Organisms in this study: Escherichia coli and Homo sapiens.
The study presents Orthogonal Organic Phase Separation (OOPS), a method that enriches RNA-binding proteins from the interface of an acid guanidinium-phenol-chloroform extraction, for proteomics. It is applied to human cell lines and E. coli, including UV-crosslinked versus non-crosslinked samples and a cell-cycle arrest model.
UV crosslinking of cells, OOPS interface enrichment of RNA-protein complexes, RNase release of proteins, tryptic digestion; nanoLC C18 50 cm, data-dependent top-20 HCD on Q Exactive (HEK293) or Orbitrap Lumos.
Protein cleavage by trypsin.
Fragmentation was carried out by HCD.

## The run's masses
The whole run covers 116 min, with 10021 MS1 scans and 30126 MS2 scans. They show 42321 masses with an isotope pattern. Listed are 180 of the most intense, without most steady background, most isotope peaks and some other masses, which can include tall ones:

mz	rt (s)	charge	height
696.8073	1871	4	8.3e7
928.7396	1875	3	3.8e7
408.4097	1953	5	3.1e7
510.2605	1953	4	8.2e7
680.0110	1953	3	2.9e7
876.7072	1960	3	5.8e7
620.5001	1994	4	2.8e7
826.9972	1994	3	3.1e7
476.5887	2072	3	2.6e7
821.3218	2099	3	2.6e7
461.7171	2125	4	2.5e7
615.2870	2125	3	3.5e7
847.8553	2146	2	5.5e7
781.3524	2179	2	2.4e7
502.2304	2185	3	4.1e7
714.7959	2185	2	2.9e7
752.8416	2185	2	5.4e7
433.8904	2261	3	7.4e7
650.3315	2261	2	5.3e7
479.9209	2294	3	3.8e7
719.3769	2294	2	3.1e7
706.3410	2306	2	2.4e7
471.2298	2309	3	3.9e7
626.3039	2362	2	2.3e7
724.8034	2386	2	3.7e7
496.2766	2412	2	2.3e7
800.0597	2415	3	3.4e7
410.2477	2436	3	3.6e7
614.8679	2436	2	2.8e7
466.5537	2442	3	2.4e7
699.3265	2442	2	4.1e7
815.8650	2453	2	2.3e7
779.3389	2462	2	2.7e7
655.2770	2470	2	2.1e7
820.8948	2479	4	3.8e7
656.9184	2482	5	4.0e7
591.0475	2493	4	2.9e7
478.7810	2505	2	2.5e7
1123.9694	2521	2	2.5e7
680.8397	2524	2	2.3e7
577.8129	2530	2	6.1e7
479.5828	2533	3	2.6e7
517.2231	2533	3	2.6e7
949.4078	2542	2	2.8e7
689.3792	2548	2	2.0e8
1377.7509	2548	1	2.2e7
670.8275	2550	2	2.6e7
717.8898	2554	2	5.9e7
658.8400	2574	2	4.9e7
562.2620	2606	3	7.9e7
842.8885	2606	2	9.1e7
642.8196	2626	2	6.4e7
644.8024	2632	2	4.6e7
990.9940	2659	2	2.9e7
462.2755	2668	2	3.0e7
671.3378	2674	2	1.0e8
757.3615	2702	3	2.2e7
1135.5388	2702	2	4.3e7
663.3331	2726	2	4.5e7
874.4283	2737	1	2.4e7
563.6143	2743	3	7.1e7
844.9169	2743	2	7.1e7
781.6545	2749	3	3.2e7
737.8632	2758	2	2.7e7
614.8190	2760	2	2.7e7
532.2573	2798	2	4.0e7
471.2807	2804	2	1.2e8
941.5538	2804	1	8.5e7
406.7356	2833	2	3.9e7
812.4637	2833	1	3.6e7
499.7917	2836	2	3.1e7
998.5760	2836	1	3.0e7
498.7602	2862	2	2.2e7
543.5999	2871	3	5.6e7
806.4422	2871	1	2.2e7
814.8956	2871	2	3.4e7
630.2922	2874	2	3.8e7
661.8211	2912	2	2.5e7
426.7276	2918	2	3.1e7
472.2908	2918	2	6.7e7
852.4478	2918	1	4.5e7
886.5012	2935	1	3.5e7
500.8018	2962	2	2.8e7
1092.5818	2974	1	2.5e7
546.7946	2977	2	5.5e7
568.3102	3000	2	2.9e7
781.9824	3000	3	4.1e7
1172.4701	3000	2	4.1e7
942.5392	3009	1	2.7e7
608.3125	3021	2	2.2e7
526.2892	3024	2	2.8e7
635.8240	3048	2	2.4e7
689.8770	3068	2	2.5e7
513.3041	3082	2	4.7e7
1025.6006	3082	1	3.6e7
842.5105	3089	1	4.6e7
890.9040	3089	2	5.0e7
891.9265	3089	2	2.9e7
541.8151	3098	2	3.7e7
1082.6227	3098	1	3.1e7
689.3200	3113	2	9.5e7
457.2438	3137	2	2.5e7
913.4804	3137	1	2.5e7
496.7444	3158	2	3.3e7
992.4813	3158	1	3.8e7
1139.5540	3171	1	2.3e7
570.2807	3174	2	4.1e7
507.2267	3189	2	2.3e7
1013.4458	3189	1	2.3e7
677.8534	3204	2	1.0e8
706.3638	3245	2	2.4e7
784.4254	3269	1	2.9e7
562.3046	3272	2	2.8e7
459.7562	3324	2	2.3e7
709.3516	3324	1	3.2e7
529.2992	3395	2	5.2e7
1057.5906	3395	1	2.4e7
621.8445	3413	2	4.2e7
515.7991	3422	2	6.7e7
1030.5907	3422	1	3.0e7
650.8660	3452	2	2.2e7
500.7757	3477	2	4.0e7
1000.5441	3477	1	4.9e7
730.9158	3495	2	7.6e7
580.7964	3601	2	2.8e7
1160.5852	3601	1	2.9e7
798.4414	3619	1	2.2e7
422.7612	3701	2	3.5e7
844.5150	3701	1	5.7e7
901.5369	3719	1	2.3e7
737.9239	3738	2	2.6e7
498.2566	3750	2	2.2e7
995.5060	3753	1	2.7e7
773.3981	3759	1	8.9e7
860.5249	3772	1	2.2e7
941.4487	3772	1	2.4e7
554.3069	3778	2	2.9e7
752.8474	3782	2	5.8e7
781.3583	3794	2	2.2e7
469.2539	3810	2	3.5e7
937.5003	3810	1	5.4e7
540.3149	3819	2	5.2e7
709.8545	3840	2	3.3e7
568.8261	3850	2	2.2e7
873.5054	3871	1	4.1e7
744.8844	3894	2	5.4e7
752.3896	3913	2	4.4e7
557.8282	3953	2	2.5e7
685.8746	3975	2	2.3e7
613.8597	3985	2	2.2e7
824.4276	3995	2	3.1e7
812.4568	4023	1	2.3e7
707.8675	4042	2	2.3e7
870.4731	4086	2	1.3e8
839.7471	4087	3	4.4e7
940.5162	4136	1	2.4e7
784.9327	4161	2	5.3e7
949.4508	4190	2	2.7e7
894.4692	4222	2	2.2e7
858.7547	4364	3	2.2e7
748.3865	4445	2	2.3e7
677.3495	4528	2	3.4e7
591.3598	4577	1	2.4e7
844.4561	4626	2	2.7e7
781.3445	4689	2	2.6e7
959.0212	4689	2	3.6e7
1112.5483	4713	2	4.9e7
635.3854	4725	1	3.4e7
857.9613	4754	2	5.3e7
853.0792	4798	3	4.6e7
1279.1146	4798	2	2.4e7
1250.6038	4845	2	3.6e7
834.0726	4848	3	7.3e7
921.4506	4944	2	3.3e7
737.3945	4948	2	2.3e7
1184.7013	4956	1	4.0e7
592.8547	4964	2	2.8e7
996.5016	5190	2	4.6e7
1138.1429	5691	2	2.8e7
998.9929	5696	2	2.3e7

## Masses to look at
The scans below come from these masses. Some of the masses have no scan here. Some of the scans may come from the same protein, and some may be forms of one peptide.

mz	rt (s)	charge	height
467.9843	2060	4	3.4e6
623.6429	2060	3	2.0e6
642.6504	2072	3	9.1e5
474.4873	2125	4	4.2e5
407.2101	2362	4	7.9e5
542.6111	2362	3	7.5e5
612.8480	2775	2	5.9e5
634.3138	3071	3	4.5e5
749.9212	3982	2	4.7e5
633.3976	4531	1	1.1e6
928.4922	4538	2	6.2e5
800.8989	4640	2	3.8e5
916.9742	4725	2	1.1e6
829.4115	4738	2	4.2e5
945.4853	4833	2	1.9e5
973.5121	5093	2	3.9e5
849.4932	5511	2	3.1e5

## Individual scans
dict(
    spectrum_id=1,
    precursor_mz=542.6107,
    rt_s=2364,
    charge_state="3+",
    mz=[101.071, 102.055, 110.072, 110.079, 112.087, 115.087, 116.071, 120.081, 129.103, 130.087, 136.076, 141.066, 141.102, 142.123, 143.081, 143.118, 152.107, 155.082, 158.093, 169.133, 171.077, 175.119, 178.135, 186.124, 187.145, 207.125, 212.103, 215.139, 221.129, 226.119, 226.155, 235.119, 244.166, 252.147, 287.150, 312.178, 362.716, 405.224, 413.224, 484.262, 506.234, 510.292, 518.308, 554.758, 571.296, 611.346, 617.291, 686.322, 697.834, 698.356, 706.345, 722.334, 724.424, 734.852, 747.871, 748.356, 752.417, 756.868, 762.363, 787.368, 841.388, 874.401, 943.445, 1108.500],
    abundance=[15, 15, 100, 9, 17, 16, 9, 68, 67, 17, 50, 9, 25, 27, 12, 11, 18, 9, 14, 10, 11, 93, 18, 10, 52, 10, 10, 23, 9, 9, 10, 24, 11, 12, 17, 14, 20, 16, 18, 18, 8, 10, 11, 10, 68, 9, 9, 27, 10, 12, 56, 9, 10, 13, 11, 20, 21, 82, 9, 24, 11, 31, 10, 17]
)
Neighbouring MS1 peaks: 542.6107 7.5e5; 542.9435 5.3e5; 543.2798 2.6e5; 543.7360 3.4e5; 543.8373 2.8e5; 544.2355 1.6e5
Peptide call: LTFRPHSTDSATHR
Probability correct: 0.99
Competing matches: n/a
Protein: RNA polymerase-associated protein LEO1 (LEO1, Q8WVC0, Homo sapiens)
Peak labels: 110.07: imm(H) | 112.09: imm(R-NH3) | 120.08: imm(F) | 158.09: y1-NH3 | 175.12: y1 | 187.15: a2 | 207.13: PH-CO internal | 215.14: b2 | 235.12: PH internal | 312.18: y2 | 405.22: TFR internal | 413.22: y3 | 484.26: y4 | 506.23: y9^2 | 518.31: b4 | 554.76: y10^2 | 571.30: y5 | 686.32: y6 | 697.83: y12-NH3^2 | 706.35: y12^2 | 724.42: a6 | 747.87: y13-H2O^2 | 748.36: y13-NH3^2 | 752.42: b6 | 756.87: y13^2 | 787.37: y7 | 874.40: y8

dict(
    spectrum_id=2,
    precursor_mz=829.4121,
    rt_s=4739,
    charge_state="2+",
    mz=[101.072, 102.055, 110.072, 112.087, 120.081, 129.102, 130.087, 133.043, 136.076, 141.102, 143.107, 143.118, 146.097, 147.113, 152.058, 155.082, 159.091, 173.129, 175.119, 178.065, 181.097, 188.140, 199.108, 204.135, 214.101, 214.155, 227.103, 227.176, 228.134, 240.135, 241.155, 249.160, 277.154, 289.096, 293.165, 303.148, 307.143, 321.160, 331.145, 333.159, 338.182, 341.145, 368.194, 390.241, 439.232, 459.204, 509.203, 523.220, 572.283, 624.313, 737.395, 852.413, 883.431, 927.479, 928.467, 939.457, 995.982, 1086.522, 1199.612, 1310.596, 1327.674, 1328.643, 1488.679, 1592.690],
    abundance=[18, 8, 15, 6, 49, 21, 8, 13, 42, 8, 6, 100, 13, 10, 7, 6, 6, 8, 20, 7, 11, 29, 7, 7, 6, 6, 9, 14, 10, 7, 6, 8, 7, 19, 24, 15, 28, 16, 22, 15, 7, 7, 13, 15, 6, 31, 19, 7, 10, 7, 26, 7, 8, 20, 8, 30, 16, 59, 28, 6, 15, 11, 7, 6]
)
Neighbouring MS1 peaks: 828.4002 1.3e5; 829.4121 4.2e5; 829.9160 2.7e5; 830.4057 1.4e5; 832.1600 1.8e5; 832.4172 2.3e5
Peptide call: [Carbamidomethyl]-LC[Carbamidomethyl]QIFSDLNATYR
Probability correct: 0.85
Competing matches: n/a
Protein: U2 snRNP-associated SURP motif-containing protein (U2SURP, O15042, Homo sapiens)
Peak labels: 101.07: imm(Q) | 112.09: imm(R-NH3) | 120.08: imm(F) | 133.04: imm(C(cam)) | 136.08: imm(Y) | 143.12: a1 | 175.12: y1 | 228.13: LN internal | 289.10: C[Carbamidomethyl]Q internal | 303.15: a2 | 321.16: y2-NH3 | 331.15: b2 | 338.18: y2 | 439.23: y3 | 459.20: b3 | 572.28: b4 | 624.31: y5 | 737.40: y6 | 852.41: y7 | 939.46: y8 | 1086.52: y9 | 1199.61: y10 | 1327.67: y11

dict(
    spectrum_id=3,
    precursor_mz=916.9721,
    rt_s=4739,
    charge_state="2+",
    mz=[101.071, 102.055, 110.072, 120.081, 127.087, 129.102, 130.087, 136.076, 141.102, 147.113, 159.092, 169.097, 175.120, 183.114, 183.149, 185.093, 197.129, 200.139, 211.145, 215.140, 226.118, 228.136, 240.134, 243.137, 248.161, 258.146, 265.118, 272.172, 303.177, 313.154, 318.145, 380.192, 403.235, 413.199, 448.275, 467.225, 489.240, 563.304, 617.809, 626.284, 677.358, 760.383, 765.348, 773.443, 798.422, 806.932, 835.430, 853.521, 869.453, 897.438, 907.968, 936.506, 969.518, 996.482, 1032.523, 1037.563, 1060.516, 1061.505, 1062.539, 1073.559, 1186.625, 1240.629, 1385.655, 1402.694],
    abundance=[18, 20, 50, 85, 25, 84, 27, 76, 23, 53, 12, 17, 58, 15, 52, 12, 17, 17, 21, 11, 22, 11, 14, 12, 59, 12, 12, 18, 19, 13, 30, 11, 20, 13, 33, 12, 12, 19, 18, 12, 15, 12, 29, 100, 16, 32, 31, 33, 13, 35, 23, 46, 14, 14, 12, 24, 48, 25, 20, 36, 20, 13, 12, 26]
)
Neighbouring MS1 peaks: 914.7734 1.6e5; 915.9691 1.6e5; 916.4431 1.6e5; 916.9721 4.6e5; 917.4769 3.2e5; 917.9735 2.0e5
Peptide call: YGPLSELHYPIDSLTK
Probability correct: 0.99
Competing matches: n/a
Protein: Probable RNA-binding protein 19 (RBM19, Q9Y4C8, Homo sapiens)
Peak labels: 102.06: imm(E) | 110.07: imm(H) | 129.10: y1-H2O | 130.09: y1-NH3 | 136.08: imm(Y) | 147.11: y1 | 183.15: PL-CO internal | 197.13: LT-H2O internal | 211.15: PL internal | 215.14: LT internal | 248.16: y2 | 318.15: b3 | 380.19: ELH internal | 413.20: PIDS internal | 448.28: y4 | 467.23: SELH internal | 563.30: y5 | 677.36: PLSELH internal | 760.38: b7 | 773.44: y7 | 798.42: y14-NH3^2 | 806.93: y14^2 | 835.43: y15^2 | 869.45: a8 | 897.44: b8 | 907.97: p-H2O^2 | 936.51: y8 | 1060.52: b9 | 1073.56: y9 | 1186.63: y10 | 1385.66: b12 | 1402.69: y12

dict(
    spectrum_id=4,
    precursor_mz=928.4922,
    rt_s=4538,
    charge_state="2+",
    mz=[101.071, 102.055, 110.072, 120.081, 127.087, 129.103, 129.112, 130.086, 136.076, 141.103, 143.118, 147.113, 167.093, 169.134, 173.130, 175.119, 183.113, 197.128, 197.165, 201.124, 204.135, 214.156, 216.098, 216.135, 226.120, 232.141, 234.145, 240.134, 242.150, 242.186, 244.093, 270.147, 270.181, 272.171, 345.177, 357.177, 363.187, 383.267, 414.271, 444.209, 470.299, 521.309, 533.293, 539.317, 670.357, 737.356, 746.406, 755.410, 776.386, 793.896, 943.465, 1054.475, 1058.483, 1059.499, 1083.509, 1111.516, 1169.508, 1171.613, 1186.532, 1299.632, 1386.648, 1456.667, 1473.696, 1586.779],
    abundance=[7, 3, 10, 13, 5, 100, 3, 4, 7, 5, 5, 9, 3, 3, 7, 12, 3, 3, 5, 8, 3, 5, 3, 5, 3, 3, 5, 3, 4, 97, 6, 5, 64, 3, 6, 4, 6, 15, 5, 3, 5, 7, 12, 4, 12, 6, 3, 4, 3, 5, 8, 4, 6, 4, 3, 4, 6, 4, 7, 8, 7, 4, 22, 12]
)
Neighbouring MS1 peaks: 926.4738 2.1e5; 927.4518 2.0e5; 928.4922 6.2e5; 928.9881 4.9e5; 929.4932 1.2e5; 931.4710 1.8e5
Peptide call: [Carbamidomethyl]-VLISSLQDC[Carbamidomethyl]LHGIESK
Probability correct: 0.70
Competing matches: n/a
Protein: Cleavage and polyadenylation specificity factor subunit 6 (CPSF6, Q16630, Homo sapiens), if the peptide is right
Peak labels: 101.07: imm(Q) | 102.06: imm(E) | 110.07: imm(H) | 129.10: a1 | 130.09: y1-NH3 | 147.11: y1 | 173.13: IS-CO internal | 183.11: IS-H2O internal | 201.12: IS internal | 214.16: LQ-CO internal | 216.10: QD-CO internal | 216.14: y2-H2O | 234.15: y2 | 242.15: LQ internal | 242.19: a2 | 244.09: QD internal | 270.18: b2 | 345.18: y3-H2O | 357.18: LQD internal | 363.19: y3 | 383.27: b3 | 444.21: SLQD internal | 470.30: b4 | 533.29: y5 | 539.32: b5-H2O | 670.36: y6 | 737.36: y13^2 | 793.90: y14^2 | 943.47: y8 | 1058.48: y9 | 1169.51: y10-NH3 | 1186.53: y10 | 1299.63: y11 | 1386.65: y12 | 1456.67: y13-NH3 | 1473.70: y13 | 1586.78: y14

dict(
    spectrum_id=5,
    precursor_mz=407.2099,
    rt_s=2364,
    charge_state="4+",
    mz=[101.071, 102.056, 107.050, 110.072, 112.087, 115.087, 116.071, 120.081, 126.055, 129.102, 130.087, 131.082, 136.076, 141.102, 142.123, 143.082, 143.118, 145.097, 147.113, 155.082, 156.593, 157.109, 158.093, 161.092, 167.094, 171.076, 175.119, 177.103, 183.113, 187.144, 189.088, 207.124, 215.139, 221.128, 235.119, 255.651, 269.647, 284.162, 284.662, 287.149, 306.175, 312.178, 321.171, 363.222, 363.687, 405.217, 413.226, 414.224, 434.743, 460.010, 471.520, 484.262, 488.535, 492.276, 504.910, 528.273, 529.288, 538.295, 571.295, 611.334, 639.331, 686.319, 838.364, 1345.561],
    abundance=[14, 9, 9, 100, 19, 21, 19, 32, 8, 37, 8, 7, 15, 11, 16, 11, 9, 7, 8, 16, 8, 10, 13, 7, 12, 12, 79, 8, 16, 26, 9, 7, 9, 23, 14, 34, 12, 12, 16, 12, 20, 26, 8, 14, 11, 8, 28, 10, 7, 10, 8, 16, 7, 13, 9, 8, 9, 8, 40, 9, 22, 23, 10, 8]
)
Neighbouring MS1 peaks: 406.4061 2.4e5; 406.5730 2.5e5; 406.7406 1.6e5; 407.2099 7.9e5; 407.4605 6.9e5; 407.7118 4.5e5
Same neutral mass as scan 1, at another charge and at about the same time. Recurring here: scan 1's b2, y1, y2, y3, y4, y5 and y6.
Peptide call: LTFRPHSTDSATHR
Probability correct: 0.99
Competing matches: n/a
Protein: RNA polymerase-associated protein LEO1 (LEO1, Q8WVC0, Homo sapiens)
Peak labels: 110.07: imm(H) | 112.09: imm(R-NH3) | 120.08: imm(F) | 156.59: y2^2 | 157.11: y1-H2O | 158.09: y1-NH3 | 161.09: ST-CO internal | 171.08: ST-H2O internal | 175.12: y1 | 187.14: a2 | 189.09: ST internal | 207.12: PH-CO internal | 215.14: b2 | 235.12: PH internal | 312.18: y2 | 413.23: y3 | 484.26: y4 | 504.91: y13^3 | 528.27: b9^2 | 571.30: y5 | 686.32: y6

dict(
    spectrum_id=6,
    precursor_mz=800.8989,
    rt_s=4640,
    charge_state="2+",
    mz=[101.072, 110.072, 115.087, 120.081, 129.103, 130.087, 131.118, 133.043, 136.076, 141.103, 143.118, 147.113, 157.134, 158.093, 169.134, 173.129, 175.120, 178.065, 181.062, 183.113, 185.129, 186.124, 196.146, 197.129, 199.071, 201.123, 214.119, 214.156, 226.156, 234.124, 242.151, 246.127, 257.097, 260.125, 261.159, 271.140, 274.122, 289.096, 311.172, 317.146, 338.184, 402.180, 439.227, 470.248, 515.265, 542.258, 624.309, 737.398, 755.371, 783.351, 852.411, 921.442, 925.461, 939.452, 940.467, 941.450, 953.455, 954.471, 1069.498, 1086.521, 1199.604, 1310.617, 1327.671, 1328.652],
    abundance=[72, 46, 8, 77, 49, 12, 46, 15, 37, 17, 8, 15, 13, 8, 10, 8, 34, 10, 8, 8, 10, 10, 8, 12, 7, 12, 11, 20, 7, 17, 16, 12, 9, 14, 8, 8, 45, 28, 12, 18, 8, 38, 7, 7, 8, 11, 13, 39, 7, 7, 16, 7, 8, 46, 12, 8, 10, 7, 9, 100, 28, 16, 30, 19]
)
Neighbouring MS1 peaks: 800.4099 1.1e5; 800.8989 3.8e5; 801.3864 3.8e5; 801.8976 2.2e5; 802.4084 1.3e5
Against scan 2, this peptide measures about 57.03 Da lighter. The peaks in common include scan 2's y2, y3, y5, y6, y8, y9, y10 and y11. Moved by the same mass: scan 2's b2 to 274.12, b3 to 402.18, b4 to 515.27.
Peptide call: LC[Carbamidomethyl]QIFSDLNATYR
Probability correct: 0.99
Competing matches: n/a
Protein: U2 snRNP-associated SURP motif-containing protein (U2SURP, O15042, Homo sapiens)
Peak labels: 101.07: imm(Q) | 120.08: imm(F) | 133.04: imm(C(cam)) | 136.08: imm(Y) | 158.09: y1-NH3 | 175.12: y1 | 214.16: QI-CO internal | 242.15: QI internal | 246.13: a2 | 261.16: IF internal | 274.12: b2 | 289.10: C[Carbamidomethyl]Q internal | 338.18: y2 | 402.18: b3 | 439.23: y3 | 515.27: b4 | 624.31: y5 | 737.40: y6 | 921.44: y8-H2O | 939.45: y8 | 1069.50: y9-NH3 | 1086.52: y9 | 1199.60: y10 | 1327.67: y11

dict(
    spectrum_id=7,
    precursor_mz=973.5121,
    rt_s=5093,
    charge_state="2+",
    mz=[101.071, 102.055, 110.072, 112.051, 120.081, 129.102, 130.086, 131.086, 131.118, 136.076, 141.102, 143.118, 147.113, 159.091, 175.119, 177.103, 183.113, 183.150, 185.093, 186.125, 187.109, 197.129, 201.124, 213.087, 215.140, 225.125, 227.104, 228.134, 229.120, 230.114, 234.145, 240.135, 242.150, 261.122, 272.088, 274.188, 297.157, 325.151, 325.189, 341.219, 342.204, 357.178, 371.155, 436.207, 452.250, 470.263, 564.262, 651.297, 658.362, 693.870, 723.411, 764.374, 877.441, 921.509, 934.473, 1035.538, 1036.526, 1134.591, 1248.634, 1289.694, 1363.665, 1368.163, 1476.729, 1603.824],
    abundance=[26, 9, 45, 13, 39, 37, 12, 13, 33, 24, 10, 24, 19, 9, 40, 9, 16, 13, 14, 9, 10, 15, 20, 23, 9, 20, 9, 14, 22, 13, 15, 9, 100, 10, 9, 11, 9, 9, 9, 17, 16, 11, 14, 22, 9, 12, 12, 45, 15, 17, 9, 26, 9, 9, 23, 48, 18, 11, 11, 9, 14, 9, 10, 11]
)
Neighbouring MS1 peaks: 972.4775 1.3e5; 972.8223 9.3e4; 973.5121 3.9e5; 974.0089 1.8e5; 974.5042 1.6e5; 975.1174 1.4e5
Peptide call: LQVELDNVTGLLSQSDSK
Probability correct: 0.99
Competing matches: n/a
Protein: Myosin-9 (MYH9, P35579, Homo sapiens)
Peak labels: 101.07: imm(Q) | 102.06: imm(E) | 129.10: y1-H2O | 130.09: y1-NH3 | 147.11: y1 | 225.13: b2-NH3 | 234.15: y2 | 242.15: b2 | 341.22: b3 | 342.20: VEL internal | 357.18: QVE internal | 436.21: y4 | 452.25: b4-H2O | 470.26: b4 | 564.26: y5 | 651.30: y6 | 764.37: y7 | 934.47: y9 | 1035.54: y10 | 1134.59: y11 | 1248.63: y12 | 1363.67: y13 | 1476.73: y14

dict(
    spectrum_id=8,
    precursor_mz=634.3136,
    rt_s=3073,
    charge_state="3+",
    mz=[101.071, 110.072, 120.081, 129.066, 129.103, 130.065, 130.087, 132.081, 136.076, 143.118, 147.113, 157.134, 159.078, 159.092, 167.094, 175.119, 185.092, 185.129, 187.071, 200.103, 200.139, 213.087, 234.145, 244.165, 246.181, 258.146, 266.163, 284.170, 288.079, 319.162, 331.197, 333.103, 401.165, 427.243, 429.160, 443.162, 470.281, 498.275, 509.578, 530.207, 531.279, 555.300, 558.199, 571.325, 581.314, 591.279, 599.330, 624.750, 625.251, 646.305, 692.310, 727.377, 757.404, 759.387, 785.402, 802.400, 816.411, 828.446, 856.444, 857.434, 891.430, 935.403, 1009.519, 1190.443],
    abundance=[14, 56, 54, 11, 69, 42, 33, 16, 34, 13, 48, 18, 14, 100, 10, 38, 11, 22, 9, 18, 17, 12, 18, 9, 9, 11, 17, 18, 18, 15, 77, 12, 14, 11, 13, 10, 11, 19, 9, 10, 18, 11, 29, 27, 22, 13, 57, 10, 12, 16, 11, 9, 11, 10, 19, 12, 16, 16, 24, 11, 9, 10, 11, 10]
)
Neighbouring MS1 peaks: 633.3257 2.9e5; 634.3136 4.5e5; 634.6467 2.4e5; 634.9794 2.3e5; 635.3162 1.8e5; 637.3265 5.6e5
Peptide call: RAQAATWANDGLDAEPSK
Probability correct: 0.99
Competing matches: n/a
Protein: Probable RNA-binding protein 19 (RBM19, Q9Y4C8, Homo sapiens)
Peak labels: 101.07: imm(Q) | 129.10: y1-H2O | 130.09: y1-NH3 | 147.11: y1 | 159.09: imm(W) | 234.15: y2 | 331.20: y3 | 401.17: DGLD internal | 427.24: b4 | 470.28: a5 | 498.28: b5 | 531.28: y5 | 581.31: b6-H2O | 599.33: b6 | 646.31: y6 | 759.39: y7 | 785.40: b7 | 816.41: y8 | 828.45: a8 | 856.44: b8

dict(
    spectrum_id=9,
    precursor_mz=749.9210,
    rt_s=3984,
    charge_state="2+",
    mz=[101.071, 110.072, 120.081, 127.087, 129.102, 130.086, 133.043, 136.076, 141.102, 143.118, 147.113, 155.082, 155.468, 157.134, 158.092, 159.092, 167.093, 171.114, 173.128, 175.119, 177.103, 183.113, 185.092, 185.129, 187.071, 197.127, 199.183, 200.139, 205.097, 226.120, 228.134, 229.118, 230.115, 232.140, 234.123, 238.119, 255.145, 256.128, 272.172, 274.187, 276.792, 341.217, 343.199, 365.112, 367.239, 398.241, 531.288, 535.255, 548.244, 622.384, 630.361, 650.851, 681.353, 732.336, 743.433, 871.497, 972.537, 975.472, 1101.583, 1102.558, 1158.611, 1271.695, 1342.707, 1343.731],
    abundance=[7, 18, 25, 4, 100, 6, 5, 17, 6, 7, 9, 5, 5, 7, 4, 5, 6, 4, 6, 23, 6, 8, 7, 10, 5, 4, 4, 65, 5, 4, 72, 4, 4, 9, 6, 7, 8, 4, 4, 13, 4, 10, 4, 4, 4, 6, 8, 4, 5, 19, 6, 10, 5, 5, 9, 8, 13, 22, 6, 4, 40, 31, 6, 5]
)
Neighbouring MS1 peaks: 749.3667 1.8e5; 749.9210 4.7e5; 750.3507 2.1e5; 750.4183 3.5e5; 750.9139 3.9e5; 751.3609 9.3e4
Peptide call: [Carbamidomethyl]-VALGETQLVQEVR
Probability correct: 0.65
Competing matches: n/a
Protein: Probable RNA-binding protein 19 (RBM19, Q9Y4C8, Homo sapiens), if the peptide is right
Peak labels: 101.07: imm(Q) | 129.10: a1 | 143.12: LG-CO internal | 157.13: AL-CO internal | 158.09: y1-NH3 | 171.11: LG internal | 175.12: y1 | 185.13: AL internal | 187.07: GE internal | 200.14: a2 | 228.13: b2 | 229.12: EV internal | 230.12: TQ internal | 274.19: y2 | 341.22: b3 | 343.20: TQL internal | 398.24: b4 | 531.29: y4 | 630.36: y5 | 743.43: y6 | 871.50: y7 | 972.54: y8 | 1101.58: y9 | 1158.61: y10 | 1271.70: y11

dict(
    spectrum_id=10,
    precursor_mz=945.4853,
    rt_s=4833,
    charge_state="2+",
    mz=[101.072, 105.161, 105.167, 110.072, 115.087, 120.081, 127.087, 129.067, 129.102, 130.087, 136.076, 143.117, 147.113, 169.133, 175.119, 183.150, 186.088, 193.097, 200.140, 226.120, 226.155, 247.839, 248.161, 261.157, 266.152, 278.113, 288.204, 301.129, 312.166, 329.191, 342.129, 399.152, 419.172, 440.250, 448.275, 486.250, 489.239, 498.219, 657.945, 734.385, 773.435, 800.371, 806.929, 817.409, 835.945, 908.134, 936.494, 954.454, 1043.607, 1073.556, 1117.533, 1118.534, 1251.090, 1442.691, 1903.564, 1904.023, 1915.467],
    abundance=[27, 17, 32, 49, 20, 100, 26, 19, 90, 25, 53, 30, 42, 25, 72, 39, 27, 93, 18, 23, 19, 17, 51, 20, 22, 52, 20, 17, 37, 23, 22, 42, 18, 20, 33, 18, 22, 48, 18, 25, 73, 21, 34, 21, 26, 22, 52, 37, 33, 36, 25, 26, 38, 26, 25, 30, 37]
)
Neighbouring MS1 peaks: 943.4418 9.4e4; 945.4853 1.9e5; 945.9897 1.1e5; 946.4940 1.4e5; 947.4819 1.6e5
Peptide call: [Carbamidomethyl]-YGPLSELHYPIDSLTK
Probability correct: 0.35
Competing matches: n/a
Protein: Probable RNA-binding protein 19 (RBM19, Q9Y4C8, Homo sapiens), if the peptide is right
Peak labels: 110.07: imm(H) | 129.10: y1-H2O | 130.09: y1-NH3 | 136.08: imm(Y) | 147.11: y1 | 193.10: a1 | 248.16: y2 | 278.11: b2 | 448.28: y4 | 773.44: y7 | 806.93: y14^2 | 817.41: b7 | 936.49: y8 | 954.45: b8 | 1073.56: y9 | 1117.53: b9 | 1118.53: b9 13C | 1442.69: b12

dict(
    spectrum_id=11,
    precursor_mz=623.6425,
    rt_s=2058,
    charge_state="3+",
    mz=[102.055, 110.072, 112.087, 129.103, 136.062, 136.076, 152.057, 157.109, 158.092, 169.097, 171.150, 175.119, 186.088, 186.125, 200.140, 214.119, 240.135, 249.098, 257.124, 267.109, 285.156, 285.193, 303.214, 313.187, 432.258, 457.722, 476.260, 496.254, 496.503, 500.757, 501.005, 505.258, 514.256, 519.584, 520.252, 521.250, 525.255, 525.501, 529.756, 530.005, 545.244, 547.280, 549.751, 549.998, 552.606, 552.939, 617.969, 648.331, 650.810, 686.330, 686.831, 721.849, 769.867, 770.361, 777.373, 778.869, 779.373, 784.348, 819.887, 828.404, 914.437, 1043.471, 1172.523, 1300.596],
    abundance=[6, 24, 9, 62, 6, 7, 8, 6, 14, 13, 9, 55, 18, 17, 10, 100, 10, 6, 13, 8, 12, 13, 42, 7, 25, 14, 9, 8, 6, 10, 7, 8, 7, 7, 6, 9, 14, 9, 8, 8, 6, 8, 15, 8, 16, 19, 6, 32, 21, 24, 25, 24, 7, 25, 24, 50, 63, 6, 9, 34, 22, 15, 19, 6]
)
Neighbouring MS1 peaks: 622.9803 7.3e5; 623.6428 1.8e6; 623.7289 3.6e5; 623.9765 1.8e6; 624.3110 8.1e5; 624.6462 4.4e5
Peptide call: GGVVNAAKEEHETDEKR
Probability correct: 0.99
Competing matches: n/a
Protein: U2 snRNP-associated SURP motif-containing protein (U2SURP, O15042, Homo sapiens)
Peak labels: 102.06: imm(E) | 110.07: imm(H) | 112.09: imm(R-NH3) | 157.11: y1-H2O | 158.09: y1-NH3 | 175.12: y1 | 186.09: NA internal | 186.13: a3 | 200.14: AK internal | 214.12: b3 | 249.10: EH-H2O internal | 257.12: NAA internal | 267.11: EH internal | 285.16: VNA internal | 285.19: a4 | 303.21: y2 | 313.19: b4 | 432.26: y3 | 457.72: y7^2 | 547.28: y4 | 552.61: y14^3 | 552.94: y14^3 13C | 617.97: p-NH3^3 | 648.33: y5 | 650.81: y10^2 | 686.33: y11^2 | 686.83: y11^2 13C | 721.85: y12^2 | 769.87: y13-H2O^2 | 770.36: y13-NH3^2 | 777.37: y6 | 778.87: y13^2 | 779.37: y13^2 13C | 819.89: y14-NH3^2 | 828.40: y14^2 | 914.44: y7 | 1043.47: y8 | 1172.52: y9

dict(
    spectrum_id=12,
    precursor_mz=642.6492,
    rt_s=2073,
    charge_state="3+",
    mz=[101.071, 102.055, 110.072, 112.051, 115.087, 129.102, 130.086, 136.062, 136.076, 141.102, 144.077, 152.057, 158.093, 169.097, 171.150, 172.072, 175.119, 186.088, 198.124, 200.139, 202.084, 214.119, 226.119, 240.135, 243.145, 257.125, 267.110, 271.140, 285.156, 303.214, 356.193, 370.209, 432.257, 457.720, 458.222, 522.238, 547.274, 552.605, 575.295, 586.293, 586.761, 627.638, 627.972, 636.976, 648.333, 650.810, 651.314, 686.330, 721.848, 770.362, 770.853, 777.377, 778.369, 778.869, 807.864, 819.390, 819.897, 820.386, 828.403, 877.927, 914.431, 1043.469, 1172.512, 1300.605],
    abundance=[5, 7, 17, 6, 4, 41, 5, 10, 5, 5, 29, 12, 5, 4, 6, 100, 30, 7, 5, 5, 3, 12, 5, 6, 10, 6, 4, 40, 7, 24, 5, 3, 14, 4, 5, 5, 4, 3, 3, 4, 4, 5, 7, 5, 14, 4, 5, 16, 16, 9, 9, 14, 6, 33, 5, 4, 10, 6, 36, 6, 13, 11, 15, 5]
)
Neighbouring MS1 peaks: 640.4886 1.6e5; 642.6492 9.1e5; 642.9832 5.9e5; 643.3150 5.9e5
Against scan 11, this peptide measures about 57.02 Da heavier. The peaks in common include that scan's y8, y9, y10^2, y11^2, y12^2, y13^2, y14^2 and y14^3. Moved by the same mass: that scan's b3 to 271.14, b4 to 370.21.
Peptide call: [Carbamidomethyl]-GGVVNAAKEEHETDEKR
Probability correct: 0.75
Competing matches: n/a
Protein: U2 snRNP-associated SURP motif-containing protein (U2SURP, O15042, Homo sapiens), if the peptide is right
Peak labels: 102.06: imm(E) | 110.07: imm(H) | 144.08: a2 | 158.09: y1-NH3 | 172.07: b2 | 175.12: y1 | 186.09: NA internal | 200.14: AK internal | 214.12: VN internal | 243.15: a3 | 257.13: NAA internal | 267.11: EH internal | 271.14: b3 | 285.16: VNA internal | 303.21: y2 | 356.19: VNAA internal | 370.21: b4 | 432.26: y3 | 457.72: y7^2 | 458.22: AKEE internal | 522.24: y8^2 | 552.61: y14^3 | 586.76: y9^2 | 636.98: p-NH3^3 | 648.33: y5 | 650.81: y10^2 | 651.31: y10^2 13C | 686.33: y11^2 | 721.85: y12^2 | 770.36: y13-NH3^2 | 777.38: y6 | 778.87: y13^2 | 819.39: y14-H2O^2 | 819.90: y14-NH3^2 | 828.40: y14^2 | 877.93: y15^2 | 914.43: y7 | 1043.47: y8 | 1172.51: y9 | 1300.61: y10

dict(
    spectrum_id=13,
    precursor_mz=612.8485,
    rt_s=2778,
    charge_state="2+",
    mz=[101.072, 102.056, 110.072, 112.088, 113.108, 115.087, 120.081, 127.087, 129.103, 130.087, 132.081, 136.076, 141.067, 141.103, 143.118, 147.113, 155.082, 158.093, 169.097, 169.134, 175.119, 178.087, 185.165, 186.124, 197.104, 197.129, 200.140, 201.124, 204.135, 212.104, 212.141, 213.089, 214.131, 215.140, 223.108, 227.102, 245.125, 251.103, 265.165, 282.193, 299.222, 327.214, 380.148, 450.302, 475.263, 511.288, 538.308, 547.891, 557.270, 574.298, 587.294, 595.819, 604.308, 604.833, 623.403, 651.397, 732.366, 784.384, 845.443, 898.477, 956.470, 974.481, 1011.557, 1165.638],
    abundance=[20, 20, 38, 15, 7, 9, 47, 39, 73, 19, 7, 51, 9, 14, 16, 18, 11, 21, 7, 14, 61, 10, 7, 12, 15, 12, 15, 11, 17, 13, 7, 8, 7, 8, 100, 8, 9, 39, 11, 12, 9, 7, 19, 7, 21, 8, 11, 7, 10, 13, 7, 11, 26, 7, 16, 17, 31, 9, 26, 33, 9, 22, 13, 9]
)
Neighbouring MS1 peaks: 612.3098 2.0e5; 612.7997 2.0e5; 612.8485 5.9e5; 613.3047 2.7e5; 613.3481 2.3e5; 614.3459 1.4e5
Peptide call: [Carbamidomethyl]-RLPNLPSQSR
Probability correct: 0.85
Competing matches: n/a
Protein: Zinc finger protein 638 (ZNF638, Q14966, Homo sapiens)
Peak labels: 101.07: imm(Q) | 112.09: imm(R-NH3) | 158.09: y1-NH3 | 175.12: y1 | 214.13: b1 | 245.13: y2-NH3 | 299.22: a2 | 327.21: b2 | 538.31: b4 | 557.27: y5-NH3 | 574.30: y5 | 623.40: a5 | 651.40: b5 | 784.38: y7-NH3 | 898.48: y8 | 1011.56: y9

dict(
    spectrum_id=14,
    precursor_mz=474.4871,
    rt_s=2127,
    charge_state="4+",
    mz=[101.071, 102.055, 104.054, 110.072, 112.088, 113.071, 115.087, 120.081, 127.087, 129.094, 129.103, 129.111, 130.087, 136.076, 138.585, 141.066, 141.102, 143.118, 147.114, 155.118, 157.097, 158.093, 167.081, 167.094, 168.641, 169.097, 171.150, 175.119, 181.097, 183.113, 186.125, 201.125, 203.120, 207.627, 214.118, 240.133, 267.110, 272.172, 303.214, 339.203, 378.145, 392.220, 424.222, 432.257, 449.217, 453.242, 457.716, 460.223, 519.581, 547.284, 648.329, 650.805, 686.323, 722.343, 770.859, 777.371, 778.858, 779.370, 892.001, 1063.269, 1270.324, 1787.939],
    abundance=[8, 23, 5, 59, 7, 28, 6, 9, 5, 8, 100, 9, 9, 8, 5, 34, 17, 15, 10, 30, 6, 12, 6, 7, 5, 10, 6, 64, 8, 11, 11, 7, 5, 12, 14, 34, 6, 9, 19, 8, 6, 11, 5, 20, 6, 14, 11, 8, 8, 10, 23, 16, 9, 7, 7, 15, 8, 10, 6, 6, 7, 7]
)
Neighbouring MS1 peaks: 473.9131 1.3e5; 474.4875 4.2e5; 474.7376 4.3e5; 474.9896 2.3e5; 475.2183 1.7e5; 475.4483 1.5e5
Against scan 11, this peptide measures about 26.01 Da heavier. Shared peaks include scan 11's y3, y4, y5, y6, y7^2, y10^2, y11^2 and y13^2. Moved by the same mass: that scan's b3 to 240.13, b4 to 339.20.
Peptide call: [Delta:H(2)C(2)]-GGVVNAAKEEHETDEKR
Probability correct: 0.90
Competing matches: n/a
Protein: U2 snRNP-associated SURP motif-containing protein (U2SURP, O15042, Homo sapiens)
Peak labels: 102.06: imm(E) | 110.07: imm(H) | 112.09: imm(R-NH3) | 113.07: a2 | 129.10: GV-CO internal | 141.07: b2 | 157.10: GV internal | 158.09: y1-NH3 | 175.12: y1 | 186.13: VN-CO internal | 207.63: y3-H2O^2 | 214.12: VN internal | 240.13: b3 | 267.11: EH internal | 303.21: y2 | 339.20: b4 | 432.26: y3 | 453.24: b5 | 457.72: y7^2 | 519.58: y13^3 | 547.28: y4 | 648.33: y5 | 650.81: y10^2 | 686.32: y11^2 | 777.37: y6 | 778.86: y13^2

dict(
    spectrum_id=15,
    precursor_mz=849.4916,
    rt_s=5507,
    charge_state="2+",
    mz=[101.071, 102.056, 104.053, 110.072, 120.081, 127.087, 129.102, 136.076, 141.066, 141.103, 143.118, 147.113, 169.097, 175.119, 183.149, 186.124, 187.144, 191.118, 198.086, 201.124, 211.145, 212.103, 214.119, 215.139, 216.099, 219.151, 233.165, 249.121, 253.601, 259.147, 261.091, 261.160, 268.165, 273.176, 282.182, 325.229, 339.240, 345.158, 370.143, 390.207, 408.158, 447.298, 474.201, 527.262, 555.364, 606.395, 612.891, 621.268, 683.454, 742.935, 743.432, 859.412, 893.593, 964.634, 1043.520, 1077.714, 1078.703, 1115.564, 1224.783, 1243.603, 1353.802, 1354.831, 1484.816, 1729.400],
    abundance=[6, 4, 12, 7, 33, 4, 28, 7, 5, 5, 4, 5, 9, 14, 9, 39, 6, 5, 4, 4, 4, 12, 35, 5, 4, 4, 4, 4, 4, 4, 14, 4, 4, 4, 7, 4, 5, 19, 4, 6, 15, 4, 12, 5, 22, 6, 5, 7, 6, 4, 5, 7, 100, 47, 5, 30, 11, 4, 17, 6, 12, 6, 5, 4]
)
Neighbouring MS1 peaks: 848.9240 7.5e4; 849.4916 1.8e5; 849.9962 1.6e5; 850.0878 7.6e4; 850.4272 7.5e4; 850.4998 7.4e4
Peptide call: NVMEFLAPLKPVAIR
Probability correct: 0.99
Competing matches: n/a
Protein: Probable RNA-binding protein 19 (RBM19, Q9Y4C8, Homo sapiens)
Peak labels: 102.06: imm(E) | 104.05: imm(M) | 120.08: imm(F) | 141.10: AP-CO internal | 169.10: AP internal | 175.12: y1 | 183.15: PL-CO internal | 186.12: a2 | 211.15: PL internal | 214.12: b2 | 233.17: FL-CO internal | 261.09: ME internal | 261.16: FL internal | 268.17: PVA internal | 282.18: LAP internal | 339.24: PLK internal | 345.16: b3 | 408.16: MEF internal | 447.30: y8^2 | 474.20: b4 | 555.36: y5 | 606.40: PLKPVA internal | 612.89: y11^2 | 621.27: b5 | 683.45: y6 | 742.94: y13^2 | 743.43: y13^2 13C | 893.59: y8 | 964.63: y9 | 1077.71: y10 | 1224.78: y11

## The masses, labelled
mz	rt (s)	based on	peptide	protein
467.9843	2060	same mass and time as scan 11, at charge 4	GGVVNAAKEEHETDEKR	U2SURP
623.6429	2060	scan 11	GGVVNAAKEEHETDEKR	U2SURP
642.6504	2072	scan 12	[Carbamidomethyl]-GGVVNAAKEEHETDEKR (uncertain)	U2SURP, if the peptide is right
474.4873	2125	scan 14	[Delta:H(2)C(2)]-GGVVNAAKEEHETDEKR	U2SURP
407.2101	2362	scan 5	LTFRPHSTDSATHR	LEO1
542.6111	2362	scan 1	LTFRPHSTDSATHR	LEO1
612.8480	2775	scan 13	[Carbamidomethyl]-RLPNLPSQSR	ZNF638
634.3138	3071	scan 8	RAQAATWANDGLDAEPSK	RBM19
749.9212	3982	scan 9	[Carbamidomethyl]-VALGETQLVQEVR (uncertain)	RBM19, if the peptide is right
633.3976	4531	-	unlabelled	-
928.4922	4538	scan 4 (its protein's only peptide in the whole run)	[Carbamidomethyl]-VLISSLQDC[Carbamidomethyl]LHGIESK (uncertain)	CPSF6, if the peptide is right (rests on one peptide)
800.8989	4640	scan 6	LC[Carbamidomethyl]QIFSDLNATYR	U2SURP
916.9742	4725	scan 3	YGPLSELHYPIDSLTK	RBM19
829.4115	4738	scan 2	[Carbamidomethyl]-LC[Carbamidomethyl]QIFSDLNATYR	U2SURP
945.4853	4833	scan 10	[Carbamidomethyl]-YGPLSELHYPIDSLTK (only a guess)	RBM19, if the peptide is right
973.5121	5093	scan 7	LQVELDNVTGLLSQSDSK	MYH9
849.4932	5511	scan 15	NVMEFLAPLKPVAIR	RBM19

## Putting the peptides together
- Scans 2, 6, 11 and 14: 2 peptides of U2 snRNP-associated SURP motif-containing protein (U2SURP, O15042, Homo sapiens). These scans cover residues 138-154 and 623-635 of its 1029 residues. Scan 12 may belong here too.
- Scans 3, 8 and 15: 3 peptides of Probable RNA-binding protein 19 (RBM19, Q9Y4C8, Homo sapiens). These scans cover residues 143-160, 309-323 and 425-440 of its 960 residues. Scans 9 and 10 may belong here too.